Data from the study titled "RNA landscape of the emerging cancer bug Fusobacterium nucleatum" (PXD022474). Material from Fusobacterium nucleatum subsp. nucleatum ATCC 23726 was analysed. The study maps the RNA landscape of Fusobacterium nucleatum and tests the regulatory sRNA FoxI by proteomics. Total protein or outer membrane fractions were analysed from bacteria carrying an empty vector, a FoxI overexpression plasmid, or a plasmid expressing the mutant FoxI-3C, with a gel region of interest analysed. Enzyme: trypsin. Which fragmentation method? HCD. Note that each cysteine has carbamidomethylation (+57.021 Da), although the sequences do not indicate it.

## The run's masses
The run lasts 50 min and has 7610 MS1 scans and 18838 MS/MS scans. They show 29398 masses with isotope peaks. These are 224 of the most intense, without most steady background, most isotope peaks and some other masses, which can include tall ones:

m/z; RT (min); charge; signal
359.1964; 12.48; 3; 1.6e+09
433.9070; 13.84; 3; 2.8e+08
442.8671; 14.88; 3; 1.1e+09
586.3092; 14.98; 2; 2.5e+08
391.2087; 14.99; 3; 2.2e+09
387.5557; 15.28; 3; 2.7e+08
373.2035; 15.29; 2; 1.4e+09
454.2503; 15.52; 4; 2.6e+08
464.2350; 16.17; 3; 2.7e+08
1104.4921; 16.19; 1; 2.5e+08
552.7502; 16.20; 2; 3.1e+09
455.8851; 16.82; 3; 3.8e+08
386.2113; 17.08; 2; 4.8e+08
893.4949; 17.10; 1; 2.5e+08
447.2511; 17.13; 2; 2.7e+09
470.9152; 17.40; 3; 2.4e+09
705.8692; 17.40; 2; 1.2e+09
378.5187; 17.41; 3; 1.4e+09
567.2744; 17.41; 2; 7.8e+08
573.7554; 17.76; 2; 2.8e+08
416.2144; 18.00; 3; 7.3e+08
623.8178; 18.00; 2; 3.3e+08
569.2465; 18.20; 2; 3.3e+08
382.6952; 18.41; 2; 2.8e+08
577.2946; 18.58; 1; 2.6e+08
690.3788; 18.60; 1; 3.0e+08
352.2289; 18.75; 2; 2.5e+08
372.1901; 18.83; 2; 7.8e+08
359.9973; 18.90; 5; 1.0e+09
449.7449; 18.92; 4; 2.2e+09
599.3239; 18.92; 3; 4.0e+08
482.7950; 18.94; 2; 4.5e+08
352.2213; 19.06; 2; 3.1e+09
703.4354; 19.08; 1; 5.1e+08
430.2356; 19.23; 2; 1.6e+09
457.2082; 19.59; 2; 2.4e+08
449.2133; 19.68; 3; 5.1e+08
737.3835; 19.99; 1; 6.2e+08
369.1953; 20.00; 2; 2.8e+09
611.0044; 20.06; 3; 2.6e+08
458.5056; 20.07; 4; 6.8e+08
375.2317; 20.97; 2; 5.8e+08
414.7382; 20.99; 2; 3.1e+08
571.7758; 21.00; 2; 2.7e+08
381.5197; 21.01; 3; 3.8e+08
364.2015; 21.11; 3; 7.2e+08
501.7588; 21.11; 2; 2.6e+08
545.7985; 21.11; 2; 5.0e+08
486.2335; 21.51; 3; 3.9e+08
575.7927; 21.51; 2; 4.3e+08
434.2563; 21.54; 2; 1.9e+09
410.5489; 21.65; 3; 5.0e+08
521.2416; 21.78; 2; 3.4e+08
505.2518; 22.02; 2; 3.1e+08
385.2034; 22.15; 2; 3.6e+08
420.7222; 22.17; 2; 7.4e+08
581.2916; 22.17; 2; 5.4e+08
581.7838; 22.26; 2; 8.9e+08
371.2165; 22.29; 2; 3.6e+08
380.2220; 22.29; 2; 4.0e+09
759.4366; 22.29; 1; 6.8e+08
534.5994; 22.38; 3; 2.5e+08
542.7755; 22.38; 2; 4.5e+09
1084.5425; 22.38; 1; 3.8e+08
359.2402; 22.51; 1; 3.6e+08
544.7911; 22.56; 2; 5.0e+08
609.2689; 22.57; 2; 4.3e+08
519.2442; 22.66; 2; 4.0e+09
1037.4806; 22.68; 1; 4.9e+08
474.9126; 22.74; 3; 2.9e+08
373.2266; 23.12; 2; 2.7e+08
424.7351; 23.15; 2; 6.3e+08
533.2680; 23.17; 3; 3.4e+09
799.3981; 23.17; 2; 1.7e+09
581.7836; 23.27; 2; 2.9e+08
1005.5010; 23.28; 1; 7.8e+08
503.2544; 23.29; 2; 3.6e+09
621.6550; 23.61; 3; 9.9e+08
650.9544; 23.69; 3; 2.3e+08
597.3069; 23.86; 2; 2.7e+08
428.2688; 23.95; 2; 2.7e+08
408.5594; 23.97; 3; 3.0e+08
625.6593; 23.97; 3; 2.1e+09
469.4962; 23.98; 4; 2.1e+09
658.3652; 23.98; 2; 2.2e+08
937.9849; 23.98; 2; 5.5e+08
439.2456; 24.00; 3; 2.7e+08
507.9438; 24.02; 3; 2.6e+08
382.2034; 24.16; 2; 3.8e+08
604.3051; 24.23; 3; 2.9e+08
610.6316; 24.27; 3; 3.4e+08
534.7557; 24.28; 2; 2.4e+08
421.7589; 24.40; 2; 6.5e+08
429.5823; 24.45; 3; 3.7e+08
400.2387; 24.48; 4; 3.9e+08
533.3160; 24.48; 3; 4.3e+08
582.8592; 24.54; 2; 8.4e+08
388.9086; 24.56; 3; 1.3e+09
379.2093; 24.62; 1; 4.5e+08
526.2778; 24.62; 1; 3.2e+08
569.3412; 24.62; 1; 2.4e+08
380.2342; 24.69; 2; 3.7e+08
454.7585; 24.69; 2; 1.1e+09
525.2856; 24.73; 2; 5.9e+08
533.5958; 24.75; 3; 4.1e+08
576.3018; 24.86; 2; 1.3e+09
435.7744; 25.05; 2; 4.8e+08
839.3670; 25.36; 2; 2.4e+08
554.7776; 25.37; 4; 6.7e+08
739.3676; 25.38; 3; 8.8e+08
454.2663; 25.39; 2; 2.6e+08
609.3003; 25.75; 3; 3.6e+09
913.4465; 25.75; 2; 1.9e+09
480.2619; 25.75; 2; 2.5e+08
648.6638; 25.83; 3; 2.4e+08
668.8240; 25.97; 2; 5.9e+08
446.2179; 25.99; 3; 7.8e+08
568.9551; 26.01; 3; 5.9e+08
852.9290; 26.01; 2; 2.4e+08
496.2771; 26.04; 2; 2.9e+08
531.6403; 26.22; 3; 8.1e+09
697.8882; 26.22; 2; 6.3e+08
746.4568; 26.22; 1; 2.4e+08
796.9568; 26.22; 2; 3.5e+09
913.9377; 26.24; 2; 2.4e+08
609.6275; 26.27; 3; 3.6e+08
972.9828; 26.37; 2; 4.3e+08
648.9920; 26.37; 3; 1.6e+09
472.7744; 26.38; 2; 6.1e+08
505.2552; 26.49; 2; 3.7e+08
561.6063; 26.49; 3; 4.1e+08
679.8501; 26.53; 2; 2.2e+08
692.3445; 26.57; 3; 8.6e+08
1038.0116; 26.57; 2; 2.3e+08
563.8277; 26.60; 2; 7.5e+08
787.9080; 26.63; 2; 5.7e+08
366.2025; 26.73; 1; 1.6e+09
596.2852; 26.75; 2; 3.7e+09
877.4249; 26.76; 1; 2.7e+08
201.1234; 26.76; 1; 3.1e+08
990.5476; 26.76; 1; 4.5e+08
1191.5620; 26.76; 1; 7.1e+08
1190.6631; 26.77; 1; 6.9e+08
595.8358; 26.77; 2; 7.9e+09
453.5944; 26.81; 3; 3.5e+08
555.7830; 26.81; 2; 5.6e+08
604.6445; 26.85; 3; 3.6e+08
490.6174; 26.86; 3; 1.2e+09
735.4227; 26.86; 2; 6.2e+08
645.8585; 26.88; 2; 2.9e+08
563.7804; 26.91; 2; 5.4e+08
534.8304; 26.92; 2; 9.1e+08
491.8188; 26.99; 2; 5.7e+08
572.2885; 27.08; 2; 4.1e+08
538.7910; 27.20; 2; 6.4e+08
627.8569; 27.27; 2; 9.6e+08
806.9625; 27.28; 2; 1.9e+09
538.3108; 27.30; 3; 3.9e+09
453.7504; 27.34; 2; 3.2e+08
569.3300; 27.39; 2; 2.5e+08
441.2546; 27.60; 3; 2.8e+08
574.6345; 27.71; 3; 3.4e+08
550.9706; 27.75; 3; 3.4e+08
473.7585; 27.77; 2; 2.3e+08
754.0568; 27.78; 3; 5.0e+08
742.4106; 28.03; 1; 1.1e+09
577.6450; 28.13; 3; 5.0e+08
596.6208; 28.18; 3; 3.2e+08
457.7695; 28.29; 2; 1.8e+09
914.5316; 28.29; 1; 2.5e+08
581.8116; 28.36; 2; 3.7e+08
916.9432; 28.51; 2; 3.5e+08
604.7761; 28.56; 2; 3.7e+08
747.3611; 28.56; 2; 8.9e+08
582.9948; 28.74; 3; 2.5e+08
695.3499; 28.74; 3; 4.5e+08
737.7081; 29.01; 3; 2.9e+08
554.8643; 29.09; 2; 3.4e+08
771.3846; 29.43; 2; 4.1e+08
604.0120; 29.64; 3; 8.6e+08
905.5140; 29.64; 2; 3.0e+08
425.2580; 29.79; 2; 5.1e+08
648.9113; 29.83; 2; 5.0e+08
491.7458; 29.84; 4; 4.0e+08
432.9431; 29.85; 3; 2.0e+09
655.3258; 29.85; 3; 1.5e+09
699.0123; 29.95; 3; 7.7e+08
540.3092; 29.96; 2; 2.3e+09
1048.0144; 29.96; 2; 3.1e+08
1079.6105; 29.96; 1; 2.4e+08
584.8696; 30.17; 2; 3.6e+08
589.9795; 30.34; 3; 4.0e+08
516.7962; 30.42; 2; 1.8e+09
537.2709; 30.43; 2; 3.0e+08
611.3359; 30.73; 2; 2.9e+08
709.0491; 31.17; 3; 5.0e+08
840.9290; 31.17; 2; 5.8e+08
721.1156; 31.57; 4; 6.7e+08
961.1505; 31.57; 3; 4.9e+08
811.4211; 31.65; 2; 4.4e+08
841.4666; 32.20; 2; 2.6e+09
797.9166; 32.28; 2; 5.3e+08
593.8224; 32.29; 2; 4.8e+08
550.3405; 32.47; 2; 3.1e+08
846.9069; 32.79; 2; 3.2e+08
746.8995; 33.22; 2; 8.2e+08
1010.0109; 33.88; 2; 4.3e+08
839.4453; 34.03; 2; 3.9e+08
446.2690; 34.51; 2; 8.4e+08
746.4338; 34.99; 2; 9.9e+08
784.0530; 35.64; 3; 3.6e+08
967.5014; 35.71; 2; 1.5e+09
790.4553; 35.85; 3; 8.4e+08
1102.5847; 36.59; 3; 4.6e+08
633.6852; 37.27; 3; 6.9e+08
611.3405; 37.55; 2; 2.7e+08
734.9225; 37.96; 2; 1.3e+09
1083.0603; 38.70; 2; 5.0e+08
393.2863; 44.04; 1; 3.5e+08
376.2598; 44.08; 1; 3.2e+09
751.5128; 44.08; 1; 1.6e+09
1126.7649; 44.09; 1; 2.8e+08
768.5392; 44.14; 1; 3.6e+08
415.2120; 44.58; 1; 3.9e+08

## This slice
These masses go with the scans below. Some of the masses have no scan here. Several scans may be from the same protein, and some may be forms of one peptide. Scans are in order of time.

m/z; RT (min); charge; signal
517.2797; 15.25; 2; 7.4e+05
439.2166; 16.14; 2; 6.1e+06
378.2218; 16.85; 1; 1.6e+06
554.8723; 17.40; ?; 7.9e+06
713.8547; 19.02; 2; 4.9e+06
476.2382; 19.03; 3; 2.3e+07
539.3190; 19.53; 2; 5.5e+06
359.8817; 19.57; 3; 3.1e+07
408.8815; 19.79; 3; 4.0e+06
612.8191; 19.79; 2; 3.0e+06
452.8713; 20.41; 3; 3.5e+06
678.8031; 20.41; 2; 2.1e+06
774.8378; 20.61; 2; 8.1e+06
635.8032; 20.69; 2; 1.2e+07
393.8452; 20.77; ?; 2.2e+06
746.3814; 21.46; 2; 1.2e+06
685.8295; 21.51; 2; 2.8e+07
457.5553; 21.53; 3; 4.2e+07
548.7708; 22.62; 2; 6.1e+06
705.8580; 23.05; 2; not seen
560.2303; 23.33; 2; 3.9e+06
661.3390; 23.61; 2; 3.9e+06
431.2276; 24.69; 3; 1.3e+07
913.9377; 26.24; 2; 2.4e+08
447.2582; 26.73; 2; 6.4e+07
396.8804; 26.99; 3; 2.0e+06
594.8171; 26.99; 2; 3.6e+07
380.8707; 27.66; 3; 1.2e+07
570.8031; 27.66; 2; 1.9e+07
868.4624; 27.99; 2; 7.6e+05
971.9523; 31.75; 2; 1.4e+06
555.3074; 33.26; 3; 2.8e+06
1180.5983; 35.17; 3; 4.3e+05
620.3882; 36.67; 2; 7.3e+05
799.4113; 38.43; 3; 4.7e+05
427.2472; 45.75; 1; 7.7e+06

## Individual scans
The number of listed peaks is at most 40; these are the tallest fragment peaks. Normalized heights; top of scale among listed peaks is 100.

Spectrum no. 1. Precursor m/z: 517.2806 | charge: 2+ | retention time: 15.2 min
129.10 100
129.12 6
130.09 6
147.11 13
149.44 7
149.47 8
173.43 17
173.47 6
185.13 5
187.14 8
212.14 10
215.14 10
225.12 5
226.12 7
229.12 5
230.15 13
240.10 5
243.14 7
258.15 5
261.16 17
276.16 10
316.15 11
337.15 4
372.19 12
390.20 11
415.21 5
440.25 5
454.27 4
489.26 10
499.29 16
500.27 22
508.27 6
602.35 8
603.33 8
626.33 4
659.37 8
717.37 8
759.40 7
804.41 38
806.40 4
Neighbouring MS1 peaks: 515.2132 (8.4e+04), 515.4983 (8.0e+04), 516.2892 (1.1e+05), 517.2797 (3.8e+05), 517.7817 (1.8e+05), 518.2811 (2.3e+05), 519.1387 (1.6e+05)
Top hit: TKSDIVENK, 99%
Peak labels: 147.11: y1 +K; 261.16: y2 +N; 390.20: y3 +E; 489.26: y4 +V; 602.35: y5 +I; 717.37: y6 +D; 804.41: y7 +S; 230.15: b2 +TK; 129.10: y1-H2O; 130.09: y1-NH3; 372.19: y3-H2O; 212.14: b2-H2O; 508.27: precursor-H2O++; 316.15: int. SDI

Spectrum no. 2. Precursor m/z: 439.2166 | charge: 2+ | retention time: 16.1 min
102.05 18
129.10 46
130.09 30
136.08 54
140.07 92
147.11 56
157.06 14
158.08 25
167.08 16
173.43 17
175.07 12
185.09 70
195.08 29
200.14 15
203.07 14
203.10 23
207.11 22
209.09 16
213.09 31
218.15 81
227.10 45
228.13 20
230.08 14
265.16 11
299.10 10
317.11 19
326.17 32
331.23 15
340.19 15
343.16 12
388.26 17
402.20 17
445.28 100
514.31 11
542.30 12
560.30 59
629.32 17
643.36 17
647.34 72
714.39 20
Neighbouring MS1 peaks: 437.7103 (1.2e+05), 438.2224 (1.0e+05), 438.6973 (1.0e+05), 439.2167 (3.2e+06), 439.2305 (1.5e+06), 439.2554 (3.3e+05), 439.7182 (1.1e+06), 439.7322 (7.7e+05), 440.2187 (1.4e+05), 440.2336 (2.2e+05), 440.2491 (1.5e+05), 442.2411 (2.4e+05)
Top hit: ETSDGGLAK, 99%
Peak labels: 147.11: y1 +K; 218.15: y2 +A; 331.23: y3 +L; 388.26: y4 +G; 445.28: y5 +G; 560.30: y6 +D; 647.34: y7 +S; 129.10: y1-H2O; 130.09: y1-NH3; 200.14: y2-H2O; 542.30: y6-H2O; 629.32: y7-H2O; 213.09: b2-H2O; 102.05: a1; 203.10: a2; 175.07: int. SD-CO; 203.07: int. SD; 228.13: int. GGL; 230.08: int. DGG; 317.11: int. SDGG; 343.16: int. DGGL

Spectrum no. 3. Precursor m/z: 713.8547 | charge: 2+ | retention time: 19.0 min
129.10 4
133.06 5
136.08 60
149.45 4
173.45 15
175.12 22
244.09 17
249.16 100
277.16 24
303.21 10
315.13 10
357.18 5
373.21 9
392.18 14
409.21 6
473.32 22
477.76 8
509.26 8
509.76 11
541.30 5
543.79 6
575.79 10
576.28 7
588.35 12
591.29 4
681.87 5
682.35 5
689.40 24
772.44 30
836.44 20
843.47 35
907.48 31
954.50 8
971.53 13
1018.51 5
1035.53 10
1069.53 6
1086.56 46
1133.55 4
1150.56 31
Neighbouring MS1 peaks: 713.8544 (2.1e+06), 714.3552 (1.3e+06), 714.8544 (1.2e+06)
Top hit: YIDQAM[Oxidation]TDAVKR, 99%
Peak labels: 175.12: y1 +R; 303.21: y2 +K; 473.32: y4 +AV; 588.35: y5 +D; 689.40: y6 +T; 836.44: y7 +M[Oxidation]; 907.48: y8 +A; 1035.53: y9 +Q; 1150.56: y10 +D; 575.79: y10++; 277.16: b2 +YI; 392.18: b3 +D; 591.29: b5 +QA; 772.44: y7-CH4SO; 843.47: y8-CH4SO; 971.53: y9-CH4SO; 1018.51: y9-NH3; 509.26: y9-H2O++; 509.76: y9-NH3++; 1086.56: y10-CH4SO; 1133.55: y10-NH3; 543.79: y10-CH4SO++; 249.16: a2; 244.09: int. DQ; 315.13: int. DQA; 136.08: immonium Y

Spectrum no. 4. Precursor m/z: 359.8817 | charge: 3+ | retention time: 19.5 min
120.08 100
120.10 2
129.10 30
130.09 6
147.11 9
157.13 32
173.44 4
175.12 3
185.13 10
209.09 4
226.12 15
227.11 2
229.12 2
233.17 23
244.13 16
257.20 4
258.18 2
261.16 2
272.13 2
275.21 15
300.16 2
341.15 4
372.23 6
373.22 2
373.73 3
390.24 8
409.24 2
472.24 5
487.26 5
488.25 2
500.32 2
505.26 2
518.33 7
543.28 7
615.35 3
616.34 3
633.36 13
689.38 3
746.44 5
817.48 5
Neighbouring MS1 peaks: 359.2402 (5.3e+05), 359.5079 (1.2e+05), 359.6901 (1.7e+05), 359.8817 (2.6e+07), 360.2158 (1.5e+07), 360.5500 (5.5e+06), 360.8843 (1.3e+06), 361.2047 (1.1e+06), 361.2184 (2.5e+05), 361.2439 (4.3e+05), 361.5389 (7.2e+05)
Top hit: FIALDKDKK, 99%
Peak labels: 147.11: y1 +K; 275.21: y2 +K; 390.24: y3 +D; 518.33: y4 +K; 633.36: y5 +D; 746.44: y6 +L; 373.73: y6++; 817.48: y7 +A; 409.24: y7++; 261.16: b2 +FI; 129.10: y1-H2O; 130.09: y1-NH3; 257.20: y2-H2O; 258.18: y2-NH3; 372.23: y3-H2O; 500.32: y4-H2O; 615.35: y5-H2O; 233.17: a2; 157.13: int. IA-CO; 185.13: int. IA; 229.12: int. LD; 244.13: int. DK; 300.16: int. ALD; 472.24: int. LDKD; 487.26: int. DKDK; 120.08: immonium F

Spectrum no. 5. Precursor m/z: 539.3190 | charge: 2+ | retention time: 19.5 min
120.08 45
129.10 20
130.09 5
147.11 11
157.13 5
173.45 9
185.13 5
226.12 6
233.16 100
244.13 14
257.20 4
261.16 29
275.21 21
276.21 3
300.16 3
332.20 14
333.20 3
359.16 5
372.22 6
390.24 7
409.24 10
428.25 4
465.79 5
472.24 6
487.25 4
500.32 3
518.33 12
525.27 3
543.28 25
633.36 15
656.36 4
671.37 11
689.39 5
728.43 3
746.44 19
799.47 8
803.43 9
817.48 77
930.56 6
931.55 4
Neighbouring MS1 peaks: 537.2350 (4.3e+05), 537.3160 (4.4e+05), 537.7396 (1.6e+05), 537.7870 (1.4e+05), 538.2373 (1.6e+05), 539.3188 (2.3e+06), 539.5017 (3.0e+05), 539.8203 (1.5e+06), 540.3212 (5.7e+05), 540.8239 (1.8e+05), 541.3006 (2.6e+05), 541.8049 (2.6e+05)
The same neutral mass as scan 4, in a different charge state and at about the same time. The peaks in common include that scan's y1, y2, y3, y4, y5, y6, y7 and y7++.
Top hit: FIALDKDKK, 99%
Peak labels: 147.11: y1 +K; 275.21: y2 +K; 390.24: y3 +D; 518.33: y4 +K; 633.36: y5 +D; 746.44: y6 +L; 817.48: y7 +A; 409.24: y7++; 930.56: y8 +I; 465.79: y8++; 261.16: b2 +FI; 332.20: b3 +A; 803.43: b7; 129.10: y1-H2O; 130.09: y1-NH3; 257.20: y2-H2O; 372.22: y3-H2O; 500.32: y4-H2O; 728.43: y6-H2O; 799.47: y7-H2O; 671.37: b6-NH3; 233.16: a2; 157.13: int. IA-CO; 185.13: int. IA; 244.13: int. DK; 300.16: int. ALD; 359.16: int. DKD; 428.25: int. ALDK; 472.24: int. LDKD; 487.25: int. DKDK; 120.08: immonium F

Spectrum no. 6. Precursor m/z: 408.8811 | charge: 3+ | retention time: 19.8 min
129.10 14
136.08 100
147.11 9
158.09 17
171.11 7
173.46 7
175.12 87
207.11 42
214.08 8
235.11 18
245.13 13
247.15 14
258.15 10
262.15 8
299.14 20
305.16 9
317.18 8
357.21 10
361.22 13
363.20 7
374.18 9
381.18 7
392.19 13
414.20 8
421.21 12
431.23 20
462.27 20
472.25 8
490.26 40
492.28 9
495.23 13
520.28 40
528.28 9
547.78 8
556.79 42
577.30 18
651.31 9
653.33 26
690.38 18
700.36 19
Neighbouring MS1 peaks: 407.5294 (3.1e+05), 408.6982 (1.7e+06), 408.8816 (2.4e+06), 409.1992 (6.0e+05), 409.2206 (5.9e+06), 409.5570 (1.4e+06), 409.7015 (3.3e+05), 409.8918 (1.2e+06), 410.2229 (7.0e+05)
Top hit: KEVYPLNSM[Oxidation]K, 99%
Peak labels: 147.11: y1 +K; 381.18: y3 +SM[Oxidation]; 495.23: y4 +N; 258.15: b2 +KE; 357.21: b3 +V; 520.28: b4 +Y; 129.10: y1-H2O; 317.18: y3-CH4SO; 431.23: y4-CH4SO; 492.28: a4; 136.08: immonium Y

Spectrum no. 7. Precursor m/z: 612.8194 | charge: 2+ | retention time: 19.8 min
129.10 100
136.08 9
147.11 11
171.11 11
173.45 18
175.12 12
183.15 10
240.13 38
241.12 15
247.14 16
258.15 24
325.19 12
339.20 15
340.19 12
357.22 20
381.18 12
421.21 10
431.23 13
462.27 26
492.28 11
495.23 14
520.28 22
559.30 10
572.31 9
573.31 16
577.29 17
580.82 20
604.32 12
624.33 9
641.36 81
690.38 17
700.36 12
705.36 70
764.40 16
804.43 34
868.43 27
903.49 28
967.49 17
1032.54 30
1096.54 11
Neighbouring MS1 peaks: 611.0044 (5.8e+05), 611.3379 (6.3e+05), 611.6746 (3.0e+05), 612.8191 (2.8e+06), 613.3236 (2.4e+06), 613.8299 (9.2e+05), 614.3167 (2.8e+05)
Same neutral mass as scan 6, in a different charge state and at about the same time. Recurring here: that scan's b2, b3, b4, y1, y3 and y4.
Top hit: KEVYPLNSM[Oxidation]K, 99%
Peak labels: 147.11: y1 +K; 381.18: y3 +SM[Oxidation]; 495.23: y4 +N; 705.36: y6 +PL; 868.43: y7 +Y; 967.49: y8 +V; 1096.54: y9 +E; 258.15: b2 +KE; 357.22: b3 +V; 520.28: b4 +Y; 129.10: y1-H2O; 431.23: y4-CH4SO; 641.36: y6-CH4SO; 804.43: y7-CH4SO; 903.49: y8-CH4SO; 1032.54: y9-CH4SO; 240.13: b2-H2O; 241.12: b2-NH3; 339.20: b3-H2O; 340.19: b3-NH3; 492.28: a4; 580.82: precursor-CH4SO++; 325.19: int. PLN; 136.08: immonium Y

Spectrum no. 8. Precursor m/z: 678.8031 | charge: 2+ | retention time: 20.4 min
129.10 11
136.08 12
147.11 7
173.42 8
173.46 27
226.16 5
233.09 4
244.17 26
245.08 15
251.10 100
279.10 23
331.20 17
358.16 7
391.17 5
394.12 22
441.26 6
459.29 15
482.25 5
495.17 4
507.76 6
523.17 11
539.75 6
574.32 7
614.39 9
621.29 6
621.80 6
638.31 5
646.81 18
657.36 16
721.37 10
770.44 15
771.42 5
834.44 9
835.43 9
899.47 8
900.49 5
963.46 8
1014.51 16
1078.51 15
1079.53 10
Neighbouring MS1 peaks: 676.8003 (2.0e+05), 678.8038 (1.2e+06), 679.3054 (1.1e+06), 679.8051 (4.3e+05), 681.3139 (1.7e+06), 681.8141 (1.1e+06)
Top hit: DYDELM[Oxidation]DKSPK, 99%
Peak labels: 147.11: y1 +K; 244.17: y2 +P; 331.20: y3 +S; 459.29: y4 +K; 574.32: y5 +D; 834.44: y7 +LM[Oxidation]; 482.25: y8++ +E; 1078.51: y9 +D; 539.75: y9++; 621.29: y10++ +Y; 279.10: b2 +DY; 394.12: b3 +D; 523.17: b4 +E; 129.10: y1-H2O; 226.16: y2-H2O; 657.36: y6-CH4SO; 770.44: y7-CH4SO; 1014.51: y9-CH4SO; 507.76: y9-CH4SO++; 251.10: a2; 495.17: a4; 245.08: int. DE; 136.08: immonium Y; 621.80: y10++ isotope

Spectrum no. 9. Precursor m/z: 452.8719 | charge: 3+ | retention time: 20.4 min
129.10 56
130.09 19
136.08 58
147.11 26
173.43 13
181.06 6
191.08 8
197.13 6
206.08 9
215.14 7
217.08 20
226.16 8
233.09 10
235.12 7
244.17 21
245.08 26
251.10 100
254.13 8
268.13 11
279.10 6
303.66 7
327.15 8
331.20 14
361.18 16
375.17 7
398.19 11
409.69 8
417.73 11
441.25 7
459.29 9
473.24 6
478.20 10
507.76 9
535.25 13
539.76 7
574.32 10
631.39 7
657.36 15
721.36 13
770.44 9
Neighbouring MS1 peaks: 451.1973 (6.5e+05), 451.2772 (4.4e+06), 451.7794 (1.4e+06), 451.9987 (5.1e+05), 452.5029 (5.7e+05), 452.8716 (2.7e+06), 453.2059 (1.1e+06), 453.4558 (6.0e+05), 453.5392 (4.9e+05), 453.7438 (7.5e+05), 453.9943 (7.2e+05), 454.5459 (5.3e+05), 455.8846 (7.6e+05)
Same neutral mass as scan 8, in a different charge state and at about the same time. Recurring here: scan 8's b2, y1, y2, y3, y4, y5 and y9++.
Top hit: DYDELM[Oxidation]DKSPK, 99%
Peak labels: 147.11: y1 +K; 244.17: y2 +P; 331.20: y3 +S; 459.29: y4 +K; 574.32: y5 +D; 721.36: y6 +M[Oxidation]; 361.18: y6++; 417.73: y7++ +L; 539.76: y9++ +DE; 279.10: b2 +DY; 129.10: y1-H2O; 130.09: y1-NH3; 226.16: y2-H2O; 657.36: y6-CH4SO; 770.44: y7-CH4SO; 473.24: y8-H2O++; 507.76: y9-CH4SO++; 251.10: a2; 217.08: int. DE-CO; 245.08: int. DE; 136.08: immonium Y

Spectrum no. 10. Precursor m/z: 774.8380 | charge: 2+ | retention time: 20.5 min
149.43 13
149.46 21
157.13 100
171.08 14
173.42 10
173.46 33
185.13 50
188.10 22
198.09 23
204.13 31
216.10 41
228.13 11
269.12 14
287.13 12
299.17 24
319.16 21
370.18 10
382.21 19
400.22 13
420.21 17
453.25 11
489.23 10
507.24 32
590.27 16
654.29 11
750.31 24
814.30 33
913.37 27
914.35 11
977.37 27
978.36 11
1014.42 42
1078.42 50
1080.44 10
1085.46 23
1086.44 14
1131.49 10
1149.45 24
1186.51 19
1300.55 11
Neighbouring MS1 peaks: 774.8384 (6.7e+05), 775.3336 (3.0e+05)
Top hit: AINTATYCM[Oxidation]STDGK, 99%
Peak labels: 204.13: y2 +GK; 319.16: y3 +D; 420.21: y4 +T; 507.24: y5 +S; 654.29: y6 +M[Oxidation]; 814.30: y7 +C; 977.37: y8 +Y; 1078.42: y9 +T; 1149.45: y10 +A; 185.13: b2 +AI; 299.17: b3 +N; 400.22: b4 +T; 489.23: y5-H2O; 750.31: y7-CH4SO; 913.37: y8-CH4SO; 1014.42: y9-CH4SO; 1085.46: y10-CH4SO; 1186.51: y11-CH4SO; 1300.55: y12-CH4SO; 382.21: b4-H2O; 453.25: b5-H2O; 157.13: a2; 188.10: int. NT-CO; 198.09: int. NT-H2O; 216.10: int. NT; 228.13: int. IN

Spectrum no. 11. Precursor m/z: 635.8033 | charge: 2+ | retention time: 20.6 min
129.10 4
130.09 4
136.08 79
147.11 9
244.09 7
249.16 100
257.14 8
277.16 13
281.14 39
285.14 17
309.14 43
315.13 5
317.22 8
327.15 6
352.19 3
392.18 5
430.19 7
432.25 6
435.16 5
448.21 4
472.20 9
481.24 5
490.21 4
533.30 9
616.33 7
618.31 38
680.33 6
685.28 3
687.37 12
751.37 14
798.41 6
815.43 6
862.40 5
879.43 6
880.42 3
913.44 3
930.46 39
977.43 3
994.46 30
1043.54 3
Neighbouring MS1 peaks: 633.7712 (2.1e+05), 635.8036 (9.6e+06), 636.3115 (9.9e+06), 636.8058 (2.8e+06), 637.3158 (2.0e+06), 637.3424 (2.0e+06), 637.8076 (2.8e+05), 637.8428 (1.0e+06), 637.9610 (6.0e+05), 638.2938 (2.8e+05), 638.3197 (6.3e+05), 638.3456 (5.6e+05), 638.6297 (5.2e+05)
Relative to scan 3, the neutral mass is about 156.10 Da lighter. Shared peaks include that scan's b2 and b3. Shifted by that mass: that scan's y2 to 147.11 (y1 here), y4 to 317.22 (y3 here), y5 to 432.25 (y4 here), y6 to 533.30 (y5 here), y7 to 680.33 (y6 here).
Top hit: YIDQAM[Oxidation]TDAVK, 99%
Peak labels: 147.11: y1 +K; 317.22: y3 +AV; 432.25: y4 +D; 533.30: y5 +T; 680.33: y6 +M[Oxidation]; 751.37: y7 +A; 879.43: y8 +Q; 994.46: y9 +D; 277.16: b2 +YI; 392.18: b3 +D; 129.10: y1-H2O; 130.09: y1-NH3; 616.33: y6-CH4SO; 687.37: y7-CH4SO; 815.43: y8-CH4SO; 862.40: y8-NH3; 930.46: y9-CH4SO; 977.43: y9-NH3; 1043.54: y10-CH4SO; 249.16: a2; 244.09: int. DQ; 315.13: int. DQA; 435.16: int. AM[Oxidation]TD; 136.08: immonium Y

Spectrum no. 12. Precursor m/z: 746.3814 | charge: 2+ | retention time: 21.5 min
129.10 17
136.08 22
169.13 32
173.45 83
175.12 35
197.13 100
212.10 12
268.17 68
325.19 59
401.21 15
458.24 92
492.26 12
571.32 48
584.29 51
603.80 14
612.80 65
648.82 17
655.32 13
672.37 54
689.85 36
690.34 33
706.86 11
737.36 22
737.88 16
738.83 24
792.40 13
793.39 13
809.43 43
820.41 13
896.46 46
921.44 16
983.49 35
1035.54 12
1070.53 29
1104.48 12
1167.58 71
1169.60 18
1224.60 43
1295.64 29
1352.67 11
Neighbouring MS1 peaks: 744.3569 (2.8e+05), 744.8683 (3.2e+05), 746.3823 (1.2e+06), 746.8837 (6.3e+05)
Top hit: [Delta:H(2)C(2)]-IGAGPSSSHTIGPER, 85%; alternatively something unlisted, 15%
Peak labels: 175.12: y1 +R; 401.21: y3 +PE; 458.24: y4 +G; 571.32: y5 +I; 672.37: y6 +T; 809.43: y7 +H; 896.46: y8 +S; 983.49: y9 +S; 492.26: y9++; 1070.53: y10 +S; 1167.58: y11 +P; 584.29: y11++; 1224.60: y12 +G; 612.80: y12++; 1295.64: y13 +A; 1352.67: y14 +G; 197.13: b2 +[Delta:H(2)C(2)]-IG; 268.17: b3 +A; 325.19: b4 +G; 820.41: b9; 921.44: b10 +T; 792.40: y7-NH3; 603.80: y12-H2O++; 169.13: a2; 737.88: precursor-NH3++

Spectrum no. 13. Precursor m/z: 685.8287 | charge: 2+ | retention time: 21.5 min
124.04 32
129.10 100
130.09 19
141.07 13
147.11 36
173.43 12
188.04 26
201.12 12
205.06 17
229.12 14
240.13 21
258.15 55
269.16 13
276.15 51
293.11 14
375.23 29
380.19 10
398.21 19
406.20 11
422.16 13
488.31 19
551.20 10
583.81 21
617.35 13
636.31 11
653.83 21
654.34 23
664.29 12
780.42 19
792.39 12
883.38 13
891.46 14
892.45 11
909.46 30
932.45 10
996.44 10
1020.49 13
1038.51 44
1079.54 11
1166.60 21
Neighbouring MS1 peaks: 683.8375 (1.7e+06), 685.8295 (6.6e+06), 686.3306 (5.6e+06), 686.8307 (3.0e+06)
Top hit: GM[Oxidation]KEEYELVEK, 99%
Peak labels: 147.11: y1 +K; 276.15: y2 +E; 375.23: y3 +V; 488.31: y4 +L; 617.35: y5 +E; 780.42: y6 +Y; 909.46: y7 +E; 1038.51: y8 +E; 1166.60: y9 +K; 583.81: y9++; 205.06: b2 +GM[Oxidation]; 996.44: b8; 129.10: y1-H2O; 130.09: y1-NH3; 258.15: y2-H2O; 891.46: y7-H2O; 892.45: y7-NH3; 1020.49: y8-H2O; 141.07: b2-CH4SO; 269.16: b3-CH4SO; 398.21: b4-CH4SO; 653.83: precursor-CH4SO++; 201.12: int. VE-CO; 229.12: int. VE; 293.11: int. EY; 406.20: int. YEL; 422.16: int. EEY; 551.20: int. EEYE; 654.34: precursor-CH4SO++ isotope

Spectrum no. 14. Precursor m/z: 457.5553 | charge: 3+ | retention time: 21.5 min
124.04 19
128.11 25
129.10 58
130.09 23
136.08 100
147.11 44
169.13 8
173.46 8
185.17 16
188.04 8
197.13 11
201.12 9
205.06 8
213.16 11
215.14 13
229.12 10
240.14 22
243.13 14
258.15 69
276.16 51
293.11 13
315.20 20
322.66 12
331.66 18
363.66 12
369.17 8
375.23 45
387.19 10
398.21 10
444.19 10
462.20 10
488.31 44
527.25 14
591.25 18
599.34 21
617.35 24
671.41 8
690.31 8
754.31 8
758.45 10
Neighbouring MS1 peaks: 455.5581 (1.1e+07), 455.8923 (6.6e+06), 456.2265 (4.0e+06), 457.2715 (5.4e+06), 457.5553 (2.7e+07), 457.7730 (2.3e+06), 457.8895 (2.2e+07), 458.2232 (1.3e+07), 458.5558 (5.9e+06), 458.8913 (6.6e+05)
Same neutral mass as scan 13, in a different charge state and at about the same time. The peaks in common include scan 13's b2, y1, y2, y3, y4 and y5.
Top hit: GM[Oxidation]KEEYELVEK, 99%
Peak labels: 147.11: y1 +K; 276.16: y2 +E; 375.23: y3 +V; 488.31: y4 +L; 617.35: y5 +E; 205.06: b2 +GM[Oxidation]; 462.20: b4 +KE; 591.25: b5 +E; 754.31: b6 +Y; 129.10: y1-H2O; 130.09: y1-NH3; 258.15: y2-H2O; 599.34: y5-H2O; 398.21: b4-CH4SO; 444.19: b4-H2O; 527.25: b5-CH4SO; 690.31: b6-CH4SO; 185.17: int. LV-CO; 201.12: int. VE-CO; 213.16: int. LV; 215.14: int. EL-CO; 229.12: int. VE; 243.13: int. EL; 293.11: int. EY; 387.19: int. KEE; 136.08: immonium Y

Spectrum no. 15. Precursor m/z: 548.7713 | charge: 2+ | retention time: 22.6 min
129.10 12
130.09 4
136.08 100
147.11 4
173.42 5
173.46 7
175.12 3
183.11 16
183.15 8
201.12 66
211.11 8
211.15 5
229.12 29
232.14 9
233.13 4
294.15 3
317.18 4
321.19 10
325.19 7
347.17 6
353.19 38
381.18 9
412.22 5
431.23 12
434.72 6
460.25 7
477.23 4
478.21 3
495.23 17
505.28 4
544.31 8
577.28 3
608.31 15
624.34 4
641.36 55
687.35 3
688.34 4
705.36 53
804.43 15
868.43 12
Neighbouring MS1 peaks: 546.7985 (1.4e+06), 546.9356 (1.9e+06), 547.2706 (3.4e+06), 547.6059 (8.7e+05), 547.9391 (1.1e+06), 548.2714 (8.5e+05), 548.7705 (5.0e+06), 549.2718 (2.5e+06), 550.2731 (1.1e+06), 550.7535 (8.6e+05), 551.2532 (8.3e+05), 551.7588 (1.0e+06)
Relative to scan 6, the neutral mass is about 128.09 Da lighter. Shared peaks include that scan's y1, y3 and y4. Shifted by that mass: scan 6's b3 to 229.12 (b2 here).
Top hit: EVYPLNSM[Oxidation]K, 99%
Peak labels: 147.11: y1 +K; 294.15: y2 +M[Oxidation]; 381.18: y3 +S; 495.23: y4 +N; 608.31: y5 +L; 705.36: y6 +P; 353.19: y6++; 868.43: y7 +Y; 434.72: y7++; 229.12: b2 +EV; 129.10: y1-H2O; 130.09: y1-NH3; 317.18: y3-CH4SO; 431.23: y4-CH4SO; 544.31: y5-CH4SO; 641.36: y6-CH4SO; 687.35: y6-H2O; 688.34: y6-NH3; 321.19: y6-CH4SO++; 804.43: y7-CH4SO; 211.11: b2-H2O; 201.12: a2; 183.15: int. PL-CO; 211.15: int. PL; 325.19: int. PLN; 412.22: int. PLNS; 136.08: immonium Y

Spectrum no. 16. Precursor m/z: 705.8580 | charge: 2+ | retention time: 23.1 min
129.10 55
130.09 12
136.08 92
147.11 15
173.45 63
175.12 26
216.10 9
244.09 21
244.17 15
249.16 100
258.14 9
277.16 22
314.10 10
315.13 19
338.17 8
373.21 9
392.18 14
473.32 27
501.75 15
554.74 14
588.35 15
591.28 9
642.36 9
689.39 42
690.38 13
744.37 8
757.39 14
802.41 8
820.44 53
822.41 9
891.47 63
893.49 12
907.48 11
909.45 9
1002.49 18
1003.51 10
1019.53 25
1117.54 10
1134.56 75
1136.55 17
Against scan 3, the neutral mass is about 15.99 Da lighter. The peaks in common include scan 3's b2, b3, b5, y1, y4, y5 and y6. Moved by the same mass: scan 3's y7 to 820.44, y8 to 891.47, y9 to 1019.53, y10 to 1134.56.
Top hit: YIDQAMTDAVKR, 99%
Peak labels: 175.12: y1 +R; 473.32: y4 +AVK; 588.35: y5 +D; 689.39: y6 +T; 820.44: y7 +M; 891.47: y8 +A; 1019.53: y9 +Q; 1134.56: y10 +D; 277.16: b2 +YI; 392.18: b3 +D; 591.28: b5 +QA; 802.41: y7-H2O; 1002.49: y9-NH3; 501.75: y9-NH3++; 1117.54: y10-NH3; 249.16: a2; 216.10: int. DQ-CO; 244.09: int. DQ; 315.13: int. DQA; 136.08: immonium Y

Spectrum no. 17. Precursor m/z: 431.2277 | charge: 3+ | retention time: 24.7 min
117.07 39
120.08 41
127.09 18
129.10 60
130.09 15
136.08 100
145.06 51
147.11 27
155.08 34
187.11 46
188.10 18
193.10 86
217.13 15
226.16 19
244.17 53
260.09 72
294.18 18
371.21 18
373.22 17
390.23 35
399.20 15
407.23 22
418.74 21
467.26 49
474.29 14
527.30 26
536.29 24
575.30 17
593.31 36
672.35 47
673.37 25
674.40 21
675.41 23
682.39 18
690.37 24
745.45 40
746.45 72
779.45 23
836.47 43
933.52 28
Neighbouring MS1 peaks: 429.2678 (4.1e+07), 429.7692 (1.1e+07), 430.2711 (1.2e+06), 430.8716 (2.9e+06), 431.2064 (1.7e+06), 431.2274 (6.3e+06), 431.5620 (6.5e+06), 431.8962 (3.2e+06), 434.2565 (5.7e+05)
Top hit: SGDVPGPFKYPK, 99%
Peak labels: 147.11: y1 +K; 244.17: y2 +P; 407.23: y3 +Y; 682.39: y5 +FK; 779.45: y6 +P; 390.23: y6++; 836.47: y7 +G; 418.74: y7++; 933.52: y8 +P; 467.26: y8++; 145.06: b2 +SG; 260.09: b3 +D; 129.10: y1-H2O; 130.09: y1-NH3; 226.16: y2-H2O; 117.07: a2; 127.09: int. PG-CO; 155.08: int. PG; 373.22: int. PFK; 399.20: int. PGPF; 527.30: int. PGPFK; 536.29: int. PFKY; 690.37: int. PGPFKY; 120.08: immonium F; 136.08: immonium Y

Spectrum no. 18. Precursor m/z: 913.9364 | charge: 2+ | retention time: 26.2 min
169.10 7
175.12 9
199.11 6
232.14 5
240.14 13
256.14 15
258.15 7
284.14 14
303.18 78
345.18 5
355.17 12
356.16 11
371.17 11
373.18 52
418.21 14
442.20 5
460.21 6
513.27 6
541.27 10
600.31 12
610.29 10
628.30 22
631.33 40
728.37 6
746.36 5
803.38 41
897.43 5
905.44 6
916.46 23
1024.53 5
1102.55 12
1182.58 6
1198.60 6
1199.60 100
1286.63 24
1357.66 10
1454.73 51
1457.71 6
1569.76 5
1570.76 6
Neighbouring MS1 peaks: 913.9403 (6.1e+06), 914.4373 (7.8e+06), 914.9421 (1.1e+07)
Top hit: unknown

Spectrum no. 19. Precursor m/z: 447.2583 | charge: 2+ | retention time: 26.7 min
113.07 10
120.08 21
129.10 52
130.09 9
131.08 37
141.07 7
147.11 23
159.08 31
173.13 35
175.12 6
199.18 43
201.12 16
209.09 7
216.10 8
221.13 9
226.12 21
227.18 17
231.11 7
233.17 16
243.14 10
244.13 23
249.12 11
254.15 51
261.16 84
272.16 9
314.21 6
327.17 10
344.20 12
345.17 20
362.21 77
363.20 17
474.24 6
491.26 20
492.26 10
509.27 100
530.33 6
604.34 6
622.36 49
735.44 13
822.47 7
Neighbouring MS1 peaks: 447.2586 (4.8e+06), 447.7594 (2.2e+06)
Top hit: ASLIFTNK, 99%
Peak labels: 147.11: y1 +K; 261.16: y2 +N; 362.21: y3 +T; 509.27: y4 +F; 622.36: y5 +I; 735.44: y6 +L; 822.47: y7 +S; 159.08: b2 +AS; 272.16: b3 +L; 129.10: y1-H2O; 130.09: y1-NH3; 243.14: y2-H2O; 244.13: y2-NH3; 344.20: y3-H2O; 491.26: y4-H2O; 604.34: y5-H2O; 141.07: b2-H2O; 254.15: b3-H2O; 131.08: a2; 173.13: int. SL-CO; 199.18: int. LI-CO; 201.12: int. SL; 216.10: int. TN; 221.13: int. FT-CO; 227.18: int. LI; 231.11: int. FT-H2O; 249.12: int. FT; 314.21: int. SLI; 120.08: immonium F

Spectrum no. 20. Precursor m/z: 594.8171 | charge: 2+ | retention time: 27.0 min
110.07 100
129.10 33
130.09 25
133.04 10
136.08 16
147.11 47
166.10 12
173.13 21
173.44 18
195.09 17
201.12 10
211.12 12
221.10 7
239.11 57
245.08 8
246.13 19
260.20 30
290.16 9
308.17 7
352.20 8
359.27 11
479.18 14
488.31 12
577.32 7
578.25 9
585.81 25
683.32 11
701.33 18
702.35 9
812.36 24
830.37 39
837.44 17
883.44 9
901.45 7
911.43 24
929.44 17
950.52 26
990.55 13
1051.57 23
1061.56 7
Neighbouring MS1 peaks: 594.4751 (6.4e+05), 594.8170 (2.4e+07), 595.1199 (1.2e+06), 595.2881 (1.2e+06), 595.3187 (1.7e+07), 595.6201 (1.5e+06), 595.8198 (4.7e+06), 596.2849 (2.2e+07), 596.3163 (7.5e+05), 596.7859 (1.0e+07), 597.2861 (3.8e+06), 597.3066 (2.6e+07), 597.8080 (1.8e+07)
Top hit: HTISFDEVIK, 99%
Peak labels: 147.11: y1 +K; 260.20: y2 +I; 359.27: y3 +V; 488.31: y4 +E; 837.44: y7 +SFD; 950.52: y8 +I; 1051.57: y9 +T; 239.11: b2 +HT; 352.20: b3 +I; 701.33: b6 +SFD; 830.37: b7 +E; 929.44: b8 +V; 129.10: y1-H2O; 130.09: y1-NH3; 221.10: b2-H2O; 683.32: b6-H2O; 812.36: b7-H2O; 911.43: b8-H2O; 211.12: a2; 901.45: a8; 585.81: precursor-H2O++; 173.13: int. IS-CO; 201.12: int. IS; 245.08: int. DE; 479.18: int. SFDE; 110.07: immonium H

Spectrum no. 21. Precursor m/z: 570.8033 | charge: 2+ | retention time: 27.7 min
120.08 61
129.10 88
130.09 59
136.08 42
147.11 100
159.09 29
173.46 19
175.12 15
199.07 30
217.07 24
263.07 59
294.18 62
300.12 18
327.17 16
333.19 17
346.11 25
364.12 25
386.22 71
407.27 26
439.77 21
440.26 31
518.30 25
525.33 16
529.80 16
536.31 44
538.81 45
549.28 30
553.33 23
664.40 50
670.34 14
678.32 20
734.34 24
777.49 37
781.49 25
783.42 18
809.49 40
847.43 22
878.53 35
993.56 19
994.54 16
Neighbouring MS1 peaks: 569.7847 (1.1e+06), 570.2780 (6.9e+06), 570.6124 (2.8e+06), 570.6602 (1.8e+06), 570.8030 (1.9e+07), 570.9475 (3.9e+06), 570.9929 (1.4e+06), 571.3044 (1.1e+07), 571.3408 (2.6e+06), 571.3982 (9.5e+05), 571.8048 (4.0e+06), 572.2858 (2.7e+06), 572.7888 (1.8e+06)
Top hit: M[Oxidation]DTLKELFK, 99%
Peak labels: 147.11: y1 +K; 294.18: y2 +F; 407.27: y3 +L; 536.31: y4 +E; 664.40: y5 +K; 777.49: y6 +L; 878.53: y7 +T; 439.77: y7++; 993.56: y8 +D; 263.07: b2 +M[Oxidation]D; 364.12: b3 +T; 734.34: b6 +LKE; 847.43: b7 +L; 129.10: y1-H2O; 130.09: y1-NH3; 518.30: y4-H2O; 199.07: b2-CH4SO; 300.12: b3-CH4SO; 346.11: b3-H2O; 670.34: b6-CH4SO; 538.81: precursor-CH4SO++; 120.08: immonium F

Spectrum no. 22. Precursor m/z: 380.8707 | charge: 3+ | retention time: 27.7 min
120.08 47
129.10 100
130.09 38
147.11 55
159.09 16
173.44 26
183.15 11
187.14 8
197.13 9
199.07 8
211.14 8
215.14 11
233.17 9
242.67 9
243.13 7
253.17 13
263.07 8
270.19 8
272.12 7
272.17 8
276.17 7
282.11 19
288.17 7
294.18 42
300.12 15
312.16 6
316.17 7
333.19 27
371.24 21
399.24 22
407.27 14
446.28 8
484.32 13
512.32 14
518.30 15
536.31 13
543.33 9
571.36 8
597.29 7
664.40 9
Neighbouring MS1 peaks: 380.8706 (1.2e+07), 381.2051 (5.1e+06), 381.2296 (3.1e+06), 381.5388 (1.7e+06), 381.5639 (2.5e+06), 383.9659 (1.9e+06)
The same neutral mass as scan 21, in a different charge state and at about the same time. Recurring here: that scan's b2, y1, y2, y3, y4 and y5.
Top hit: M[Oxidation]DTLKELFK, 99%
Peak labels: 147.11: y1 +K; 294.18: y2 +F; 407.27: y3 +L; 536.31: y4 +E; 664.40: y5 +K; 263.07: b2 +M[Oxidation]D; 129.10: y1-H2O; 130.09: y1-NH3; 276.17: y2-H2O; 518.30: y4-H2O; 199.07: b2-CH4SO; 300.12: b3-CH4SO; 120.08: immonium F
Looks chimeric with: LRELSPLWK/3 at m/z 381.23, with 270.19: b2; 333.19: y2; 399.24: b3; 446.28: y3; 512.32: b4; 543.33: y4

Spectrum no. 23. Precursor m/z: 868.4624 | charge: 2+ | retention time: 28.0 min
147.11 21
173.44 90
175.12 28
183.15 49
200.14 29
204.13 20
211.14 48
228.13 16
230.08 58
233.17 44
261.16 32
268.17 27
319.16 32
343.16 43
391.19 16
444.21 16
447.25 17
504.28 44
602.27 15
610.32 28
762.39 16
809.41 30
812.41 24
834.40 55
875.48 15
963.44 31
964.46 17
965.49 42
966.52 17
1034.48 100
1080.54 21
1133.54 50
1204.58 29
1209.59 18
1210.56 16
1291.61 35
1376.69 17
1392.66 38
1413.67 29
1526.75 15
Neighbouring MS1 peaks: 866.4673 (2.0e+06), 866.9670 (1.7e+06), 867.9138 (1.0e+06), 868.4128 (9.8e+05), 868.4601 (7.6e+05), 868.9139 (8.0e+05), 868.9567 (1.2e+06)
Top hit: LPLGFENGVAQYKDGK, 85%; alternatively something unlisted, 15%
Peak labels: 147.11: y1 +K; 204.13: y2 +G; 319.16: y3 +D; 447.25: y4 +K; 610.32: y5 +Y; 809.41: y7 +AQ; 965.49: y9 +GV; 211.14: b2 +LP; 183.15: a2; 228.13: int. GVA; 268.17: int. PLG

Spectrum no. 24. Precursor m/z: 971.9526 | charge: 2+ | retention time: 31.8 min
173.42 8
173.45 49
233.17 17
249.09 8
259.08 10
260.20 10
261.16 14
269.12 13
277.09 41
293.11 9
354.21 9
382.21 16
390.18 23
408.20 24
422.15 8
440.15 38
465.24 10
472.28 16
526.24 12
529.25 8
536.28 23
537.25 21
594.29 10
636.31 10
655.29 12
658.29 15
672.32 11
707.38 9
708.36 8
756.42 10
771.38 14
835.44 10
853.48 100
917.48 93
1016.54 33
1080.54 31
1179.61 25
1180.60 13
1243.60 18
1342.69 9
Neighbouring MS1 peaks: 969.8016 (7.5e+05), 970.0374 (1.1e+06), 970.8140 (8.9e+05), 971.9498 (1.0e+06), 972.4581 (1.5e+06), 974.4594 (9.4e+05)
Top hit: FLM[Oxidation]EYYYPGNIM[Oxidation]ELK, 99%
Peak labels: 260.20: y2 +LK; 536.28: y4 +M[Oxidation]E; 917.48: y8; 1080.54: y9 +Y; 1243.60: y10 +Y; 261.16: b2 +FL; 408.20: b3 +M[Oxidation]; 537.25: b4 +E; 472.28: y4-CH4SO; 853.48: y8-CH4SO; 1016.54: y9-CH4SO; 1179.61: y10-CH4SO; 233.17: a2; 269.12: int. PGN; 382.21: int. PGNI; 440.15: int. M[Oxidation]EY; 658.29: int. PGNIM[Oxidation]E

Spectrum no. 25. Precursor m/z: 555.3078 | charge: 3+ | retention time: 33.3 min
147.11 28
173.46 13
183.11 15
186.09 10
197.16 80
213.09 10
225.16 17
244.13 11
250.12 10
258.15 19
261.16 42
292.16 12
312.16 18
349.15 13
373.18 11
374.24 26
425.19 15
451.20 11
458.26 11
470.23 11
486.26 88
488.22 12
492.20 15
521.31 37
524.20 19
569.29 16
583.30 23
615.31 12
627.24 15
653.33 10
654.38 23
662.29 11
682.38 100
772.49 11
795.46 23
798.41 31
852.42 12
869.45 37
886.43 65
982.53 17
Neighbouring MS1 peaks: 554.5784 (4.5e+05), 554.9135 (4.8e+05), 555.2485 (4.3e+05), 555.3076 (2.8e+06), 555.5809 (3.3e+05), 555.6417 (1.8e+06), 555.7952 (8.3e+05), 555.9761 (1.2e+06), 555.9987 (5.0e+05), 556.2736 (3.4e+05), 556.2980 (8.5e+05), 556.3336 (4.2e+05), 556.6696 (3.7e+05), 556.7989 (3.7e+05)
Top hit: KEDIPVLANYFLNK, 99%
Peak labels: 147.11: y1 +K; 261.16: y2 +N; 374.24: y3 +L; 521.31: y4 +F; 798.41: y6 +NY; 869.45: y7 +A; 982.53: y8 +L; 258.15: b2 +KE; 373.18: b3 +D; 486.26: b4 +I; 583.30: b5 +P; 292.16: b5++; 682.38: b6 +V; 795.46: b7 +L; 244.13: y2-NH3; 852.42: y7-NH3; 458.26: a4; 654.38: a6; 186.09: int. AN; 349.15: int. ANY

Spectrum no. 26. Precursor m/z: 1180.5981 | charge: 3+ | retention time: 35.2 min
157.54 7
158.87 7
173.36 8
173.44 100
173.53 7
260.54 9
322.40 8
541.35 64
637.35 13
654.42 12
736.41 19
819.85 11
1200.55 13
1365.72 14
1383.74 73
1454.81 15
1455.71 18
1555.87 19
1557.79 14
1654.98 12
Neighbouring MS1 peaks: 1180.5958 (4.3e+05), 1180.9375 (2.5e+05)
Top hit: VFAYALAVSEENASM[Oxidation]GQVVTAPTCGASGVIPGVLR with an M+2 precursor, 60%; alternatively something unlisted, 40%
Peak labels: 541.35: y5; 654.42: y6 +I; 1383.74: y14; 736.41: b7; 1365.72: y14-H2O

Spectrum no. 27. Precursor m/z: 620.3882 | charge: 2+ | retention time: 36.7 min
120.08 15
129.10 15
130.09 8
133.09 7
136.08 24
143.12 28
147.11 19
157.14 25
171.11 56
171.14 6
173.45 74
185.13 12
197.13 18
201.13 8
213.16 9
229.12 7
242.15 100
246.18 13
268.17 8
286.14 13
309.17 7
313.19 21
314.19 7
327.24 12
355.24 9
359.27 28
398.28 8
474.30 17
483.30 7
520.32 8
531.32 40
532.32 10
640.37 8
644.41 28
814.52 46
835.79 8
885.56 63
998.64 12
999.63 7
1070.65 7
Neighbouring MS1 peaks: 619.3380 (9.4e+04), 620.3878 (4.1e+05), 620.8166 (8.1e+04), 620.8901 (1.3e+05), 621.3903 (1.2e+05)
Top hit: GLAIAGLIGN[Deamidated]LVK, 99%
Peak labels: 147.11: y1 +K; 246.18: y2 +V; 359.27: y3 +L; 474.30: y4 +N[Deamidated]; 531.32: y5 +G; 644.41: y6 +I; 814.52: y8 +GL; 885.56: y9 +A; 998.64: y10 +I; 171.11: b2 +GL; 242.15: b3 +A; 355.24: b4 +I; 483.30: b6 +AG; 129.10: y1-H2O; 130.09: y1-NH3; 143.12: a2; 327.24: a4; 213.16: int. LV; 229.12: int. N[Deamidated]L; 286.14: int. IGN[Deamidated]; 313.19: int. AIAG

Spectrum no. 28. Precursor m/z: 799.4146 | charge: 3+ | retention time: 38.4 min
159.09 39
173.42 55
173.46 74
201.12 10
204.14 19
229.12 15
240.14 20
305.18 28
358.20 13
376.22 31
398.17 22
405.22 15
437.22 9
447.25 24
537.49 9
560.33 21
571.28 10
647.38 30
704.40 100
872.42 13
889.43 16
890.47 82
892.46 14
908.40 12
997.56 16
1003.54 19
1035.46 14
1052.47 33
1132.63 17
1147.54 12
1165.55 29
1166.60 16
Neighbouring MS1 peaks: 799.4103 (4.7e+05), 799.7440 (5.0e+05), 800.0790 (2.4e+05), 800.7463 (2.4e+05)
Top hit: EKFPNADSYIVELWGSLAATGK, 90%
Peak labels: 204.14: y2 +GK; 305.18: y3 +T; 376.22: y4 +A; 447.25: y5 +A; 560.33: y6 +L; 647.38: y7 +S; 704.40: y8 +G; 890.47: y9 +W; 405.22: b3 +EKF; 1052.47: b9; 1165.55: b10 +I; 358.20: y4-H2O; 437.22: y9-NH3++; 240.14: b2-H2O; 1035.46: b9-NH3; 1147.54: b10-H2O; 229.12: int. VE; 398.17: int. PNAD; 159.09: immonium W

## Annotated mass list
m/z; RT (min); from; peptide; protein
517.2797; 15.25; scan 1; TKSDIVENK; atoC
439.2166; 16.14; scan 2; ETSDGGLAK; sdaA
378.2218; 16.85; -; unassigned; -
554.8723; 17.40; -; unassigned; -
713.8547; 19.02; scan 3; YIDQAM[Oxidation]TDAVKR; sdaA
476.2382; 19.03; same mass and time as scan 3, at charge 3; YIDQAM[Oxidation]TDAVKR; sdaA
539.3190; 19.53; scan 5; FIALDKDKK; sdaA
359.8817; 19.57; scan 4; FIALDKDKK; sdaA
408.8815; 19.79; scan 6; KEVYPLNSM[Oxidation]K; sdaA
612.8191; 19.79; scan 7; KEVYPLNSM[Oxidation]K; sdaA
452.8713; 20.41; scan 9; DYDELM[Oxidation]DKSPK; sdaA
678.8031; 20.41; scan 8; DYDELM[Oxidation]DKSPK; sdaA
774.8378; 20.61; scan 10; AINTATYCM[Oxidation]STDGK; sdaA
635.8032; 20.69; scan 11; YIDQAM[Oxidation]TDAVK; sdaA
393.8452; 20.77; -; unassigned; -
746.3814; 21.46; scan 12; [Delta:H(2)C(2)]-IGAGPSSSHTIGPER; sdaA
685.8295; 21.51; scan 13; GM[Oxidation]KEEYELVEK; sdaA
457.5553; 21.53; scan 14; GM[Oxidation]KEEYELVEK; sdaA
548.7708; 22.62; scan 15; EVYPLNSM[Oxidation]K; sdaA
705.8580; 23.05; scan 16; YIDQAMTDAVKR; sdaA
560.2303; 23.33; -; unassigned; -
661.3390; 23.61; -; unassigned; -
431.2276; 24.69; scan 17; SGDVPGPFKYPK; sdaA
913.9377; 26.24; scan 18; unassigned; -
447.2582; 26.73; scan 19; ASLIFTNK; sdaA
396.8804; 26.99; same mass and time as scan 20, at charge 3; HTISFDEVIK; sdaA
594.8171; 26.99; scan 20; HTISFDEVIK; sdaA
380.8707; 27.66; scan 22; M[Oxidation]DTLKELFK; sdaA
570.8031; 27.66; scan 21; M[Oxidation]DTLKELFK; sdaA
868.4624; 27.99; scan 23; LPLGFENGVAQYKDGK; Cyclically-permuted mutarotase family protein (D5RBC4)
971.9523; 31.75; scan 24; FLM[Oxidation]EYYYPGNIM[Oxidation]ELK; atoC
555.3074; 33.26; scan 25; KEDIPVLANYFLNK; atoC
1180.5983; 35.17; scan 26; VFAYALAVSEENASM[Oxidation]GQVVTAPTCGASGVIPGVLR with an M+2 precursor (uncertain); sdaA, if the peptide is right
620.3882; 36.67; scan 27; GLAIAGLIGN[Deamidated]LVK; sdaA
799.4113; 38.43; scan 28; EKFPNADSYIVELWGSLAATGK; sdaA
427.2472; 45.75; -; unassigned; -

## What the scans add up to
- Scans 1, 24 and 25: 3 peptides of Sigma-54 interaction domain protein (atoC, D5RBS7). These scans cover residues 317-330, 349-363 and 389-397 of its 461 residues.
- Scans 2, 3, 4, 5, 6, 7, 8, 9, 10, 11, 12, 13, 14, 15, 16, 17, 19, 20, 21, 22, 27 and 28: 16 peptides of L-serine ammonia-lyase (sdaA, D5RCJ4). These scans cover residues 1-24, 31-52, 88-96, 113-133, 164-175, 180-191, 205-212, 248-258, 263-275, 351-374 and 389-397 of its 408 residues. Scan 26 may belong here too.